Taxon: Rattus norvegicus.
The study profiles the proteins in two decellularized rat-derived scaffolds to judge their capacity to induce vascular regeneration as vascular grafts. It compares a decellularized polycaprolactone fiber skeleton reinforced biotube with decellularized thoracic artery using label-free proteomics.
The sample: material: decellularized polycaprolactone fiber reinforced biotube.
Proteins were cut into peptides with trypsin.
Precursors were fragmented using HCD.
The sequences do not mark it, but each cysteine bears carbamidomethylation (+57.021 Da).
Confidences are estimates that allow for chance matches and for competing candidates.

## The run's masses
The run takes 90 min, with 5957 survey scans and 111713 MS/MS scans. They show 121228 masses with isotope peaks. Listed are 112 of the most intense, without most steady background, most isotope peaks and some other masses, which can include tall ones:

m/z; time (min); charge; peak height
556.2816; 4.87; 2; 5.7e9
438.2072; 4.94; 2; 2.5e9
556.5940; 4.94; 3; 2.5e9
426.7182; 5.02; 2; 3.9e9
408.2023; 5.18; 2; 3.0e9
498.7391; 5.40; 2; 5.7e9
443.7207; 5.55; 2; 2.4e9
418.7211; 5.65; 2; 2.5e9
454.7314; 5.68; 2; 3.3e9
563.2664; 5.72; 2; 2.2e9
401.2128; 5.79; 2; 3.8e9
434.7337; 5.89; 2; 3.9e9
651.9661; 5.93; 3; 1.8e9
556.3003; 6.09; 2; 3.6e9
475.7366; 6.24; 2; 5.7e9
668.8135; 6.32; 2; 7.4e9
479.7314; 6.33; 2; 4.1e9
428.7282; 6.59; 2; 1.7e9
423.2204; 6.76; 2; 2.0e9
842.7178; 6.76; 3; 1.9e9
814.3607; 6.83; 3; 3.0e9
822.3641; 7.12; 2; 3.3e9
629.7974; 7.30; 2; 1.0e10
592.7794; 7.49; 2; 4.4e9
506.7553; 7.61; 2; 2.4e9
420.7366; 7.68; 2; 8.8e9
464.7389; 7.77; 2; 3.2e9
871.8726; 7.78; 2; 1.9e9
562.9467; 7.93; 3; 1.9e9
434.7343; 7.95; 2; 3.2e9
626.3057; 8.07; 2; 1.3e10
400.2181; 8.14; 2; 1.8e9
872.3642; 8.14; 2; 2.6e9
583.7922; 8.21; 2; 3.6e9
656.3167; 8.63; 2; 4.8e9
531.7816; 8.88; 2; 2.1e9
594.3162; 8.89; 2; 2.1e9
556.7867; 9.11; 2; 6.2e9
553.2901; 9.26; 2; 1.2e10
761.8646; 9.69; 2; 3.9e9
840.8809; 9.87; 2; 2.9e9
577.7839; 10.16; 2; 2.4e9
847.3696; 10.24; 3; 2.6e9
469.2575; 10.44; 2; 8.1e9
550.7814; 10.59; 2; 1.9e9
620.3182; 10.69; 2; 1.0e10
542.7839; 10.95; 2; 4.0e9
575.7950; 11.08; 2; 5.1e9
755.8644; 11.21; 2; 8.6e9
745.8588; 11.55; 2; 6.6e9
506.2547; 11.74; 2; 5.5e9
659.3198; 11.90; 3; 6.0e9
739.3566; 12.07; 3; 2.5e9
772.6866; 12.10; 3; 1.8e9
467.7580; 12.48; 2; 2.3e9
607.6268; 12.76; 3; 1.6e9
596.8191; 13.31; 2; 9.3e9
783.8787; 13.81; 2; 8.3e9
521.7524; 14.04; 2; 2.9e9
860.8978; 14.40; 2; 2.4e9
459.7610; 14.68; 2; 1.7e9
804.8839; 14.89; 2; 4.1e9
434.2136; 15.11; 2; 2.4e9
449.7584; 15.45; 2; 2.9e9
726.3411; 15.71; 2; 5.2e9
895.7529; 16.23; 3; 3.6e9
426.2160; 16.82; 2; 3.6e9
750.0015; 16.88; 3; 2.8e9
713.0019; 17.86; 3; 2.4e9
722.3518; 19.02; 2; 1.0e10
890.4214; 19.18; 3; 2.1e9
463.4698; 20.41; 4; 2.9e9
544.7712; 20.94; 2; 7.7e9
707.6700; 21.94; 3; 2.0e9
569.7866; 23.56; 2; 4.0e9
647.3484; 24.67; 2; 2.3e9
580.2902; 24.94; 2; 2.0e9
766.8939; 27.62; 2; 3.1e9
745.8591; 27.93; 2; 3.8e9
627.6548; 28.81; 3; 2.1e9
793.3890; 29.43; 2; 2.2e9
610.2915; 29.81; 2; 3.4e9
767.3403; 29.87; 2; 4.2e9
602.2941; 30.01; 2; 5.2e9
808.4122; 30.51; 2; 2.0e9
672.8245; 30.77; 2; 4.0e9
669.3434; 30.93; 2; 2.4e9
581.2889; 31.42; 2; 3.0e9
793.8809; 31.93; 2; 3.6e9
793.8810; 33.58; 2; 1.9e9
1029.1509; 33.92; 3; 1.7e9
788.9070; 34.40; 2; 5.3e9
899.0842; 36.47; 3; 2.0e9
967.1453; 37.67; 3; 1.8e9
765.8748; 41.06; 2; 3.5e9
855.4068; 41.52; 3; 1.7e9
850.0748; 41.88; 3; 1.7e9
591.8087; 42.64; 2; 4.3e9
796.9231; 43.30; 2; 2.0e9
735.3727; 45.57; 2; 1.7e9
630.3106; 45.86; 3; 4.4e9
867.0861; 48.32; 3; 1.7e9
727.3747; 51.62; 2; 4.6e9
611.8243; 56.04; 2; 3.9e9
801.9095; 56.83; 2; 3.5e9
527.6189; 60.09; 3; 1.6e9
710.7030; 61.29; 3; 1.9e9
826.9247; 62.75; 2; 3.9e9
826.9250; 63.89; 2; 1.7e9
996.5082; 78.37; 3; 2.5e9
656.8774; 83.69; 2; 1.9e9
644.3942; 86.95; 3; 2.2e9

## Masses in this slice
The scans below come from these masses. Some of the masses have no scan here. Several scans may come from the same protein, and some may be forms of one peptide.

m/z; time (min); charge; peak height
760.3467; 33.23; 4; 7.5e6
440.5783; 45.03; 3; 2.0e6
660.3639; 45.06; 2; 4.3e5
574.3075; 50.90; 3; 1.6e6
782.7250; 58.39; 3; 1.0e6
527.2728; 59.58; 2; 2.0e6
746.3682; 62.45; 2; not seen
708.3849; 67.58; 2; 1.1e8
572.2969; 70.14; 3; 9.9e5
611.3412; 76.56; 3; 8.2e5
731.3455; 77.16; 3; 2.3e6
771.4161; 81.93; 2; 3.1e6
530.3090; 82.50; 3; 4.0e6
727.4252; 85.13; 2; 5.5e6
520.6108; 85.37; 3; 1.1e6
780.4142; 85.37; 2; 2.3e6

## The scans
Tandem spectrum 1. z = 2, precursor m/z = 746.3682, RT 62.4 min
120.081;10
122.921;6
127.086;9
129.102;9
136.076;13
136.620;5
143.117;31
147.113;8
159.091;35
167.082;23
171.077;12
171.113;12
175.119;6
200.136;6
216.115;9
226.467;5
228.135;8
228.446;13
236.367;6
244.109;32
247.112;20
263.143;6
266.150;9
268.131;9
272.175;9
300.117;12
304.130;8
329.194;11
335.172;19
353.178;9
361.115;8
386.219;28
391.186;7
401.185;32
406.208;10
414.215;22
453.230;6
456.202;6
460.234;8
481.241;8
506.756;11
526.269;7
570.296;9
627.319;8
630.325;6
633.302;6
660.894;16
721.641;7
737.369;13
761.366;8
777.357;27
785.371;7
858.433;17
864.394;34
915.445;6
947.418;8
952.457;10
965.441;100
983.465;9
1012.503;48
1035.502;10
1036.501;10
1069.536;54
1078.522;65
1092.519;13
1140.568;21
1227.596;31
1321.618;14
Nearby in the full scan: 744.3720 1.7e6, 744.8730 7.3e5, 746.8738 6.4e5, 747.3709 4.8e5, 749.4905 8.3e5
Likeliest peptide: GIGWITSGSLEDEK
Est. probability: 0.99
Protein: Nebulin (Neb, A0A8I5ZRN3)
Annotated peaks: 129.102 = y1-H2O; 143.117 = a2; 147.113 = y1; 159.091 = immonium W; 171.113 = b2; 200.136 = a3; 228.135 = b3; 386.219 = a4; 391.186 = y3; 414.215 = b4; 633.302 = y5; 737.369 = precursor-H2O^2+; 777.357 = y7; 864.394 = y8; 947.418 = y9-H2O; 965.441 = y9; 1078.522 = y10; 1321.618 = y12

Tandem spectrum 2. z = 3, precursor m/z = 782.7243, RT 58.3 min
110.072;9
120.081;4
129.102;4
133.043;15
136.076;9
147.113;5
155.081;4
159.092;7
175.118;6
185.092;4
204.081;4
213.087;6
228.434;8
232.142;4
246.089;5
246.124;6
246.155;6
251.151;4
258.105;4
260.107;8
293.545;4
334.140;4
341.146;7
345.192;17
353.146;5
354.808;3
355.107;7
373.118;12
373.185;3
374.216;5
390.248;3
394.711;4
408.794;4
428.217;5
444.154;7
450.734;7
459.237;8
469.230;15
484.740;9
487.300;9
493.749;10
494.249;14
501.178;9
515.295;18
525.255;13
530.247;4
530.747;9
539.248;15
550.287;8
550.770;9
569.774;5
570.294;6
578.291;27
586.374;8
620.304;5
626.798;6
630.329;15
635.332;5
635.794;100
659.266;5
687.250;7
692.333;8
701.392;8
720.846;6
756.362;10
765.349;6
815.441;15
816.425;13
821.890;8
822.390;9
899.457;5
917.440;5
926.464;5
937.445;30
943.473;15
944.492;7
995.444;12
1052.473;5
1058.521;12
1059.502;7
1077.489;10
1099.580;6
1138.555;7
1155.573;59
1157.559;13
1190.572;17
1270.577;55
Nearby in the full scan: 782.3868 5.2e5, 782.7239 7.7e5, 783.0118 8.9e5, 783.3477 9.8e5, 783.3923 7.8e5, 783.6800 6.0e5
Likeliest peptide: HLLHEWTCLPDQNDVIQAR with an M+1 precursor
Est. probability: 0.99
Protein: Nebulin (Neb, A0A8I5ZRN3)
Annotated peaks: 110.072 = immonium H; 133.043 = immonium C(cam); 159.092 = immonium W; 175.118 = y1; 246.155 = y2; 251.151 = b2; 341.146 = internal-PDQ; 374.216 = y3; 459.237 = b7^2+; 487.300 = y4; 530.247 = b8-H2O^2+; 530.747 = b8-H2O^2+ 13C; 539.248 = b8^2+; 569.774 = y10-NH3^2+; 578.291 = y10^2+; 586.374 = y5; 630.329 = b5; 701.392 = y6; 756.362 = y13-H2O^2+; 815.441 = y7; 816.425 = b6; 899.457 = b7-H2O; 926.464 = y8-NH3; 1058.521 = y9; 1059.502 = b8-H2O; 1077.489 = b8; 1138.555 = y10-NH3; 1155.573 = y10; 1190.572 = b9

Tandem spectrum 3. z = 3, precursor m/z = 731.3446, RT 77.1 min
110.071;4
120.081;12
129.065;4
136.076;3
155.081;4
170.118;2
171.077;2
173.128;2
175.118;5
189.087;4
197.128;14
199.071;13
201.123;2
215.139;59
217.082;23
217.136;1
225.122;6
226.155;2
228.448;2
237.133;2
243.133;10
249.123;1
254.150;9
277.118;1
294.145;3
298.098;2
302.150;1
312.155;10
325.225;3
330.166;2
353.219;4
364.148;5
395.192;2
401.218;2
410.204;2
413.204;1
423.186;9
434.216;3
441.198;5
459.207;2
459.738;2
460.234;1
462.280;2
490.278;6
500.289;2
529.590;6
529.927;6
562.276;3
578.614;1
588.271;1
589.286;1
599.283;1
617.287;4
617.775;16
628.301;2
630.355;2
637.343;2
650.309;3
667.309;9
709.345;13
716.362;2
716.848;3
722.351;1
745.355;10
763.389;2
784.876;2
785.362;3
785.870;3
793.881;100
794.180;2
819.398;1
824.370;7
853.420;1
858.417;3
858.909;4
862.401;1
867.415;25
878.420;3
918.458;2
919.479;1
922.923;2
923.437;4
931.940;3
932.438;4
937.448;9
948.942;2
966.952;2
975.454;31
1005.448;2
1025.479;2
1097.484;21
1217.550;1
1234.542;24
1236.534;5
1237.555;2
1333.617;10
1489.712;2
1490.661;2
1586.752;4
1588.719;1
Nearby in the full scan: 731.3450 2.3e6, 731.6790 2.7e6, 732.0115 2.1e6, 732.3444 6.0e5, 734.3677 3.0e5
Likeliest peptide: EISEFPGVVHCLDFQQMR
Est. probability: 0.99
Protein: Nebulin (Neb, A0A8I5ZRN3)
Annotated peaks: 110.071 = immonium H; 120.081 = immonium F; 155.081 = internal-PG; 173.128 = internal-IS-CO; 175.118 = y1; 189.087 = internal-SE-CO; 199.071 = internal-SE-H2O; 201.123 = internal-IS; 215.139 = a2; 217.082 = internal-SE; 225.122 = b2-H2O; 237.133 = internal-VH; 243.133 = b2; 249.123 = internal-EF-CO; 254.150 = internal-PGV; 277.118 = internal-EF; 298.098 = internal-HC; 302.150 = internal-FPG; 312.155 = b3-H2O; 330.166 = b3; 353.219 = internal-PGVV; 364.148 = internal-SEF; 401.218 = internal-FPGV; 434.216 = y3; 441.198 = b4-H2O; 459.207 = b4; 490.278 = internal-PGVVH; 562.276 = y4; 588.271 = b5-H2O; 617.775 = y9^2+; 650.309 = internal-PGVVHC; 667.309 = y10^2+; 709.345 = y5; 716.848 = y11^2+; 745.355 = y12^2+; 784.876 = y13-H2O^2+; 785.362 = y13-NH3^2+; 785.870 = y13-NH3^2+ 13C; 793.881 = y13^2+; 824.370 = y6; 858.417 = y14-H2O^2+; 858.909 = y14-NH3^2+; 867.415 = y14^2+; 922.923 = y15-H2O^2+; 931.940 = y15^2+; 932.438 = y15^2+ 13C; 937.448 = y7; 975.454 = y16^2+; 1097.484 = y8; 1234.542 = y9; 1237.555 = b11-H2O; 1333.617 = y10; 1489.712 = y12; 1586.752 = y13

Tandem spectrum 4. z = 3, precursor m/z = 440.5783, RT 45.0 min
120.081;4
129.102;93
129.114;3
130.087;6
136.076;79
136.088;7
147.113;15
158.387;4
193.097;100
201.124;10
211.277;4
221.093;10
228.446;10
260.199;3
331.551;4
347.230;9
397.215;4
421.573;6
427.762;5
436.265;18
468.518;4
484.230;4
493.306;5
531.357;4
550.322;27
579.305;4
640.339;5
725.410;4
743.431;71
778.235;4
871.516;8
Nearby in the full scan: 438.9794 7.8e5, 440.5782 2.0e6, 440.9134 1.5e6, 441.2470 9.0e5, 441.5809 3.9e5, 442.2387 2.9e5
Likeliest peptide: GYDLKPDAISIK
Est. probability: 0.99
Protein: Nebulin (Neb, A0A8I5ZRN3)
Annotated peaks: 129.102 = y1-H2O; 130.087 = y1-NH3; 136.076 = immonium Y; 147.113 = y1; 193.097 = a2; 201.124 = internal-IS; 221.093 = b2; 260.199 = y2; 347.230 = y3; 421.573 = y11^3+; 436.265 = y8^2+; 550.322 = y10^2+; 743.431 = y7

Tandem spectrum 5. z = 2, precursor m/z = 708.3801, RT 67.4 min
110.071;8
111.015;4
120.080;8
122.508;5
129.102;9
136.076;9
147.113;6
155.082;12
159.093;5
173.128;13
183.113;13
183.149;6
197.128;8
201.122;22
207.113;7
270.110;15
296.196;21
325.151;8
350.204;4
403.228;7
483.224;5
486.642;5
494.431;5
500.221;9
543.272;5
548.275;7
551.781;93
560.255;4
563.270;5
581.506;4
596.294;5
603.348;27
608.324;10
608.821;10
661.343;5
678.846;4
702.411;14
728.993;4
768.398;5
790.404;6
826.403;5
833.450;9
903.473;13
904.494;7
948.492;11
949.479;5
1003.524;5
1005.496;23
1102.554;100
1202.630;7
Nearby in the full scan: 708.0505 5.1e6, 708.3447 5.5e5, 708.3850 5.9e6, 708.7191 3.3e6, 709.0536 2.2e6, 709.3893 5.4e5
Likeliest peptide: ISIPGDMVSINAAK
Est. probability: 0.99
Protein: Nebulin (Neb, A0A8I5ZRN3)
Annotated peaks: 129.102 = y1-H2O; 147.113 = y1; 155.082 = internal-PG; 173.128 = a2; 183.113 = b2-H2O; 201.122 = b2; 270.110 = internal-PGD; 296.196 = b3-H2O; 403.228 = y4; 543.272 = y11-NH3^2+; 551.781 = y11^2+; 603.348 = y6; 608.324 = y12^2+; 608.821 = y12^2+ 13C; 702.411 = y7; 833.450 = y8; 948.492 = y9; 1005.496 = y10; 1102.554 = y11

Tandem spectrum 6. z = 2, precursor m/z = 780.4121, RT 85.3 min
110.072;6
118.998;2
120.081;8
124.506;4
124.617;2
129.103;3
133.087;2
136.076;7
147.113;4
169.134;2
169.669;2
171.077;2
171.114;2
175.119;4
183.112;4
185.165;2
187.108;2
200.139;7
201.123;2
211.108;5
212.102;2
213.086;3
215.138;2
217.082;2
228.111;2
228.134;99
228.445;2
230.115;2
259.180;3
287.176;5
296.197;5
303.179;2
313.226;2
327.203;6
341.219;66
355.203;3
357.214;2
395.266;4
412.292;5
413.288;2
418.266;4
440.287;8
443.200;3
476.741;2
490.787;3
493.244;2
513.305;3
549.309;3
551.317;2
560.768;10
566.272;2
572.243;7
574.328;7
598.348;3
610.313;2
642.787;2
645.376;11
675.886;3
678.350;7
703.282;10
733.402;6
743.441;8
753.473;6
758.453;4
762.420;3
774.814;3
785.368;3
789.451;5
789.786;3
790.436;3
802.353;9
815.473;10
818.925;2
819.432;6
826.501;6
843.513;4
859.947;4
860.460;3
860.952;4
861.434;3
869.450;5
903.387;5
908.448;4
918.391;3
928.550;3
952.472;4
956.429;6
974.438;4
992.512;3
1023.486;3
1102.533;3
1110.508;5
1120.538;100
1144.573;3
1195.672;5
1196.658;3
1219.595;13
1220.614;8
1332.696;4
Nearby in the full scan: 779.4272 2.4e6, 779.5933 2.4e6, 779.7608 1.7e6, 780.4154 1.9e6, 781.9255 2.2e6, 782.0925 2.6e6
Likeliest peptide: INIVPDMVEMVTAK
Est. probability: 0.99
Protein: Nebulin (Neb, A0A8I5ZRN3)
Annotated peaks: 129.103 = y1-H2O; 147.113 = y1; 200.139 = a2; 201.123 = y2-NH3; 211.108 = b2-NH3; 213.086 = internal-PD; 228.134 = b2; 313.226 = a3; 327.203 = internal-NIV; 341.219 = b3; 412.292 = a4; 418.266 = y4; 440.287 = b4; 549.309 = y5; 560.768 = y10^2+; 572.243 = internal-PDMVE; 610.313 = y11^2+; 678.350 = y6; 703.282 = internal-PDMVEM; 1023.486 = y9; 1102.533 = y10-H2O; 1120.538 = y10; 1219.595 = y11; 1332.696 = y12

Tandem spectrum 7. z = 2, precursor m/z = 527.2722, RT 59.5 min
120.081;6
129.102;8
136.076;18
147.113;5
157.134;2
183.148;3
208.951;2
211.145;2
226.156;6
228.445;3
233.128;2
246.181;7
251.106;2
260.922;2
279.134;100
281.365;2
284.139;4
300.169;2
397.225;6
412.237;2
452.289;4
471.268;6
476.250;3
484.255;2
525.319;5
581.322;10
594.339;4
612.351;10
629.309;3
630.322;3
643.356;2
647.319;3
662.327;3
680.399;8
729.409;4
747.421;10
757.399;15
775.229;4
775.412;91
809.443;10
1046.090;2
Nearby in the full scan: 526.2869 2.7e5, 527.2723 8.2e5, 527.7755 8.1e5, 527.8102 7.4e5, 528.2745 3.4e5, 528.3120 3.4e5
Likeliest peptide: KPWLSYPY
Est. probability: 0.98
Protein: Prenylcysteine oxidase 1 (Pcyox1, Q99ML5)
Annotated peaks: 136.076 = immonium Y; 226.156 = b2; 279.134 = y2; 284.139 = internal-PW; 300.169 = internal-WL; 397.225 = internal-PWL; 412.237 = b3; 484.255 = internal-PWLS; 525.319 = b4; 594.339 = b5-H2O; 612.351 = b5; 647.319 = internal-PWLSY; 747.421 = a6; 757.399 = b6-H2O; 775.412 = b6

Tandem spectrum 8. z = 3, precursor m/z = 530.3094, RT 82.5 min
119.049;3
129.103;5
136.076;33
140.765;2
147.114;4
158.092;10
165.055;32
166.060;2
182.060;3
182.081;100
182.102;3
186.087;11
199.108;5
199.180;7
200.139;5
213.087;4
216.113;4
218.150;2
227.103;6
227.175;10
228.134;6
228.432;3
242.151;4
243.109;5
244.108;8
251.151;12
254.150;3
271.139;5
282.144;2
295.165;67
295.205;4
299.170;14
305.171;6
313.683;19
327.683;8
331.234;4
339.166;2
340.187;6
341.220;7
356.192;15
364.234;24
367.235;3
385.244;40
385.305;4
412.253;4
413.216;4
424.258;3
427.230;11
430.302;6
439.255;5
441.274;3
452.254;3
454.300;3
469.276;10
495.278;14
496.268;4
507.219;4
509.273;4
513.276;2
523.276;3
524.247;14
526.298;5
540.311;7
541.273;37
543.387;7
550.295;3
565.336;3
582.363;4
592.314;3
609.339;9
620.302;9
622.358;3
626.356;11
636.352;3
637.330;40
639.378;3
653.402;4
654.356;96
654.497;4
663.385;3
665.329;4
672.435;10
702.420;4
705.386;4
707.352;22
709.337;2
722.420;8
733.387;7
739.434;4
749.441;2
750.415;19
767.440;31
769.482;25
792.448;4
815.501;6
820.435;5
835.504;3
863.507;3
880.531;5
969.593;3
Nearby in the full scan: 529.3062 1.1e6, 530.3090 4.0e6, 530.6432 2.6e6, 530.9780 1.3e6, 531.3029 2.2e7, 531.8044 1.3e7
Likeliest peptide: IHIMPDIPEIVLAK
Est. probability: 0.99
Protein: Nebulin (Neb, A0A8I5ZRN3)
Annotated peaks: 129.103 = y1-H2O; 147.114 = y1; 200.139 = y2-H2O; 218.150 = y2; 251.151 = b2; 331.234 = y3; 364.234 = b3; 385.244 = y7^2+; 430.302 = y4; 495.278 = b4; 543.387 = y5; 672.435 = y6; 707.352 = b6; 769.482 = y7; 792.448 = a7; 820.435 = b7

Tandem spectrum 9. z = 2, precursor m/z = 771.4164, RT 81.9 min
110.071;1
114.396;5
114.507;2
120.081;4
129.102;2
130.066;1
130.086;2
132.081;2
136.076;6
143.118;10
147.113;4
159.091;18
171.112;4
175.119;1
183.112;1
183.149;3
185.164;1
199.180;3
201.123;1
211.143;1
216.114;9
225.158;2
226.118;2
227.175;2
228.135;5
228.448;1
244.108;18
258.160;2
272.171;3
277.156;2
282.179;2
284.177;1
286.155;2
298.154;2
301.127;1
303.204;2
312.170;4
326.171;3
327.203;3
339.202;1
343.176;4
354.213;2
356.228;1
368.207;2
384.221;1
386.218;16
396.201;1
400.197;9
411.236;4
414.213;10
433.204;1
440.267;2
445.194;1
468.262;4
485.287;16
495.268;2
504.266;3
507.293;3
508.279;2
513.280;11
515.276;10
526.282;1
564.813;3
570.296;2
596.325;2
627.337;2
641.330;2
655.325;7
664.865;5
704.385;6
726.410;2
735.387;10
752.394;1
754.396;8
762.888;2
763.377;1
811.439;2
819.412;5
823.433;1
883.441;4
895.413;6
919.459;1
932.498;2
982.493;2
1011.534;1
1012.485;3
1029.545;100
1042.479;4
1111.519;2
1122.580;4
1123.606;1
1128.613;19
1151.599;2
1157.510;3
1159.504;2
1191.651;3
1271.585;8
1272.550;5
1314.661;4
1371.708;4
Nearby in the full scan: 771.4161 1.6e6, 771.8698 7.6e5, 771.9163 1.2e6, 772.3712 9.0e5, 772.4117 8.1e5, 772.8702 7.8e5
Likeliest peptide: GIGWVPIDSLEVEK
Est. probability: 0.99
Protein: Nebulin (Neb, A0A8I5ZRN3)
Annotated peaks: 129.102 = y1-H2O; 130.086 = y1-NH3; 143.118 = a2; 147.113 = y1; 159.091 = immonium W; 171.112 = b2; 183.112 = internal-SL-H2O; 183.149 = internal-PI-CO; 201.123 = internal-SL; 211.143 = internal-PI; 216.114 = internal-GW-CO; 228.135 = b3; 244.108 = internal-GW; 258.160 = internal-WV-CO; 286.155 = internal-WV; 326.171 = internal-PID; 343.176 = internal-GWV; 386.218 = a4; 396.201 = b4-H2O; 414.213 = b4; 445.194 = internal-DSLE; 485.287 = a5; 495.268 = b5-H2O; 504.266 = y4; 513.280 = b5; 515.276 = y9^2+; 564.813 = y10^2+; 655.325 = internal-PIDSLE; 704.385 = y6; 762.888 = precursor-NH3^2+; 819.412 = y7; 932.498 = y8; 1011.534 = y9-H2O; 1029.545 = y9; 1128.613 = y10; 1371.708 = y12

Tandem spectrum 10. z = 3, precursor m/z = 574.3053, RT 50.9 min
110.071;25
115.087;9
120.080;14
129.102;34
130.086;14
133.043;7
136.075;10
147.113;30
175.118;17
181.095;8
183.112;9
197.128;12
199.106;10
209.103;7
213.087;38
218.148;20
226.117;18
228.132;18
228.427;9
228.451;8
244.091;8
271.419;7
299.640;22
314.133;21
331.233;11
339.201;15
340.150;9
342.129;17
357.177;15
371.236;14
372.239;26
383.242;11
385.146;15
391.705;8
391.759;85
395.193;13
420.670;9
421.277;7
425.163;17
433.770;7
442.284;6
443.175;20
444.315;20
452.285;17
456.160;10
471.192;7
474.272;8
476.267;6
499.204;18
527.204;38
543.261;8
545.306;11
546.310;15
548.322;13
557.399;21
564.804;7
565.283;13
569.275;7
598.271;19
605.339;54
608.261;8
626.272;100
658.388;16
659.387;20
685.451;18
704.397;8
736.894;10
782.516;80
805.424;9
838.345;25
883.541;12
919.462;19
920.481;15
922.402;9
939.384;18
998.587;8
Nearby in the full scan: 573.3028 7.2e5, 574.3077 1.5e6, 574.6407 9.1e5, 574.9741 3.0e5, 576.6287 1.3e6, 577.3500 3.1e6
Likeliest peptide: GTCHAVPDTPQILLAK
Est. probability: 0.99
Protein: Nebulin (Neb, A0A8I5ZRN3)
Annotated peaks: 110.071 = immonium H; 129.102 = y1-H2O; 130.086 = y1-NH3; 133.043 = immonium C(cam); 147.113 = y1; 181.095 = internal-TP-H2O; 197.128 = internal-VP; 199.106 = internal-TP; 209.103 = internal-HA; 213.087 = internal-PD; 218.148 = y2; 226.117 = internal-PQ; 314.133 = internal-PDT; 331.233 = y3; 339.201 = internal-PQI; 383.242 = y7-NH3^2+; 391.759 = y7^2+; 433.770 = y8-NH3^2+; 442.284 = y8^2+; 444.315 = y4; 452.285 = internal-PQIL; 456.160 = b4; 499.204 = a5; 527.204 = b5; 548.322 = y10^2+; 557.399 = y5; 598.271 = a6; 608.261 = b6-H2O; 626.272 = b6; 685.451 = y6; 782.516 = y7; 838.345 = b8; 939.384 = b9; 998.587 = y9

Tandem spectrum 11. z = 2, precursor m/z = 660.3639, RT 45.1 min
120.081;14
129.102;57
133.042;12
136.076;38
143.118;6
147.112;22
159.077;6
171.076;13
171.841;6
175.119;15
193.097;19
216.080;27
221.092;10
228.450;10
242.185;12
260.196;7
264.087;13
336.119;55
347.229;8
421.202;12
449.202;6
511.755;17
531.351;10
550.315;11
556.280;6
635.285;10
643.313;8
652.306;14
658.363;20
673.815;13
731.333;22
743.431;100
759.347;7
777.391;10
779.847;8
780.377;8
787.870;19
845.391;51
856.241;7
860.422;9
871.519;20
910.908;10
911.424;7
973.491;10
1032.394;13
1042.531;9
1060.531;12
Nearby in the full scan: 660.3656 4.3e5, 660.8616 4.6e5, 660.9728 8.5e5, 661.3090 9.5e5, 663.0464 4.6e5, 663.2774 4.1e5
Same neutral mass as scan 4, in a different charge state and at about the same time. Shared peaks include that scan's b2, y1, y2, y3, y7 and y10^2+.
Likeliest peptide: GYDLKPDAISIK
Est. probability: 0.99
Protein: Nebulin (Neb, A0A8I5ZRN3)
Annotated peaks: 129.102 = y1-H2O; 136.076 = immonium Y; 147.112 = y1; 193.097 = a2; 221.092 = b2; 242.185 = y2-H2O; 260.196 = y2; 336.119 = b3; 347.229 = y3; 449.202 = b4; 531.351 = y5; 550.315 = y10^2+; 743.431 = y7; 860.422 = b8; 871.519 = y8; 973.491 = b9; 1042.531 = b10-H2O; 1060.531 = b10

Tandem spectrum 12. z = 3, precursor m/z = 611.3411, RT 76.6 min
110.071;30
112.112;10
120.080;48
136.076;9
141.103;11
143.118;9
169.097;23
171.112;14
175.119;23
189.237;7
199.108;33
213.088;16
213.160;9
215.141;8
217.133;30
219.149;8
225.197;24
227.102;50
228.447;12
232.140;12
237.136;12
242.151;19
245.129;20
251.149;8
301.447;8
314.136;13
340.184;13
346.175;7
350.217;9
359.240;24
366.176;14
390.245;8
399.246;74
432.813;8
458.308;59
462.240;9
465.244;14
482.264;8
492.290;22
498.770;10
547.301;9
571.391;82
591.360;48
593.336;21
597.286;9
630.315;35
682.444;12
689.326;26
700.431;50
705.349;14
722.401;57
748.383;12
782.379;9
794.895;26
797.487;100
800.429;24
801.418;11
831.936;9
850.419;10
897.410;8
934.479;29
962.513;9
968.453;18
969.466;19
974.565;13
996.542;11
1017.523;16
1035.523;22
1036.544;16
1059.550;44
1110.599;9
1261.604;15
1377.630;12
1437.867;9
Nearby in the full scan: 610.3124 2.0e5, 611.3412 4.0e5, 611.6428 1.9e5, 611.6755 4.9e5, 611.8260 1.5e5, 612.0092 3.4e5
Likeliest peptide: IQIHVMPDTPEIVLAR
Est. probability: 0.99
Protein: Nebulin (Neb, A0A8I5ZRN3)
Annotated peaks: 110.071 = immonium H; 171.112 = internal-TP-CO; 175.119 = y1; 199.108 = internal-TP; 213.088 = internal-PD; 213.160 = internal-IV; 227.102 = internal-PE; 237.136 = internal-HV; 242.151 = b2; 251.149 = internal-IH; 314.136 = internal-PDT; 340.184 = internal-PEI; 350.217 = internal-IHV; 359.240 = y3; 390.245 = y7-H2O^2+; 399.246 = y7^2+; 458.308 = y4; 492.290 = b4; 498.770 = y9-NH3^2+; 547.301 = y10-NH3^2+; 571.391 = y5; 591.360 = b5; 700.431 = y6; 722.401 = b6; 797.487 = y7; 934.479 = b8; 996.542 = y9-NH3; 1017.523 = b9-H2O; 1035.523 = b9; 1110.599 = y10; 1261.604 = b11

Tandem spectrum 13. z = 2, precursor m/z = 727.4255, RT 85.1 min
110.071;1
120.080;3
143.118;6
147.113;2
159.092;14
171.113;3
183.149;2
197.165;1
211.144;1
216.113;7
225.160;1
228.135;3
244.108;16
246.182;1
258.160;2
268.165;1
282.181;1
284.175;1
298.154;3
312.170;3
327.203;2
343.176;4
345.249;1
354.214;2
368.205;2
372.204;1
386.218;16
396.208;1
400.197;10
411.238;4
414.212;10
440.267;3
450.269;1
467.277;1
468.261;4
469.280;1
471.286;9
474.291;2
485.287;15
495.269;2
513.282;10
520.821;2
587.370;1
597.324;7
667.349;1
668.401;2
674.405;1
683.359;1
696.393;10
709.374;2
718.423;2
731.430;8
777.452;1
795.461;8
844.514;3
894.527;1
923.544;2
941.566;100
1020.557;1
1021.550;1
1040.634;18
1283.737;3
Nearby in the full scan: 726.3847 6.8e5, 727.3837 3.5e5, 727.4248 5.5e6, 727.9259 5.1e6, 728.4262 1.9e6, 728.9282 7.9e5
Likeliest peptide: GIGWVPIGSLEVVK
Est. probability: 0.99
Protein: Nebulin (Neb, A0A8I5ZRN3)
Annotated peaks: 143.118 = a2; 147.113 = y1; 159.092 = immonium W; 171.113 = b2; 183.149 = internal-PI-CO; 211.144 = internal-PI; 216.113 = internal-GW-CO; 228.135 = b3; 244.108 = internal-GW; 246.182 = y2; 268.165 = internal-PIG; 343.176 = internal-GWV; 345.249 = y3; 386.218 = a4; 414.212 = b4; 471.286 = y9^2+; 474.291 = y4; 485.287 = a5; 495.269 = b5-H2O; 513.282 = b5; 520.821 = y10^2+; 587.370 = y5; 597.324 = internal-PIGSLE; 674.405 = y6; 718.423 = precursor-H2O^2+; 731.430 = y7; 844.514 = y8; 941.566 = y9; 1040.634 = y10; 1283.737 = y12

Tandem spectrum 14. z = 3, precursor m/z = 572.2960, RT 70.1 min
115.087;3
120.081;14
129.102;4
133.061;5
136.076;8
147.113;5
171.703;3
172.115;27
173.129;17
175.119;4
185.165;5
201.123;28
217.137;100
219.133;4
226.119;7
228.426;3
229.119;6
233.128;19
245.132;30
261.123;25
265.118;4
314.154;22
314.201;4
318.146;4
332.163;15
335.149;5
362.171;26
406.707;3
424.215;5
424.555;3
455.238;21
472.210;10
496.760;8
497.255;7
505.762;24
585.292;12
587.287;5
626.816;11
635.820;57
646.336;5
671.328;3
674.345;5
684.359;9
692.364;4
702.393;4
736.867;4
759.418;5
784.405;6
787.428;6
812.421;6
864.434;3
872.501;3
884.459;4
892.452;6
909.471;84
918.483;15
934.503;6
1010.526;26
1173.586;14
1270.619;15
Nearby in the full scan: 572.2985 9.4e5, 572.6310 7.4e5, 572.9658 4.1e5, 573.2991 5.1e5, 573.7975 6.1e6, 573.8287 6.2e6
Likeliest peptide: MISLPYTPQVLHCR
Est. probability: 0.99
Protein: Nebulin (Neb, A0A8I5ZRN3)
Annotated peaks: 136.076 = immonium Y; 173.129 = internal-IS-CO; 175.119 = y1; 201.123 = internal-IS; 217.137 = a2; 226.119 = internal-PQ; 233.128 = internal-PY-CO; 245.132 = b2; 261.123 = internal-PY; 265.118 = internal-YT; 314.154 = b3-H2O; 332.163 = b3; 335.149 = y2; 362.171 = internal-PYT; 406.707 = y6^2+; 455.238 = y7^2+; 472.210 = y3; 496.760 = y8-H2O^2+; 497.255 = y8-NH3^2+; 505.762 = y8^2+; 585.292 = y4; 587.287 = y9^2+; 626.816 = y10-H2O^2+; 635.820 = y10^2+; 684.359 = y5; 692.364 = y11^2+; 812.421 = y6; 892.452 = y7-NH3; 909.471 = y7; 1010.526 = y8; 1173.586 = y9; 1270.619 = y10

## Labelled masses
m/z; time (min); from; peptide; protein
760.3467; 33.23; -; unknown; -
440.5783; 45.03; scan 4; GYDLKPDAISIK; Neb
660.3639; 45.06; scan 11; GYDLKPDAISIK; Neb
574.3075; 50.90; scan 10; GTCHAVPDTPQILLAK; Neb
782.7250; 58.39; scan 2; HLLHEWTCLPDQNDVIQAR with an M+1 precursor; Neb
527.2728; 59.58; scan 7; KPWLSYPY; Pcyox1
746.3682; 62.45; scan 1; GIGWITSGSLEDEK; Neb
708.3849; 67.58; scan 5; ISIPGDMVSINAAK; Neb
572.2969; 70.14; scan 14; MISLPYTPQVLHCR; Neb
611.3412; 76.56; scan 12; IQIHVMPDTPEIVLAR; Neb
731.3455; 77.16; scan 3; EISEFPGVVHCLDFQQMR; Neb
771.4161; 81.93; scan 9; GIGWVPIDSLEVEK; Neb
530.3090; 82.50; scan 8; IHIMPDIPEIVLAK; Neb
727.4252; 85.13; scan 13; GIGWVPIGSLEVVK; Neb
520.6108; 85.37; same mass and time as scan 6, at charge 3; INIVPDMVEMVTAK; Neb
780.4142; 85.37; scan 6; INIVPDMVEMVTAK; Neb

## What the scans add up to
- Scans 1, 2, 3, 4, 5, 6, 8, 9, 10, 11, 12, 13 and 14: 12 peptides of Nebulin (Neb, A0A8I5ZRN3). These scans cover residues 1685-1698, 1790-1801, 1999-2012, 2659-2672, 3213-3228, 3593-3611, 3631-3644, 4539-4552, 5235-5252, 5513-5526, 5791-5804 and 6385-6400 of its 7523 residues.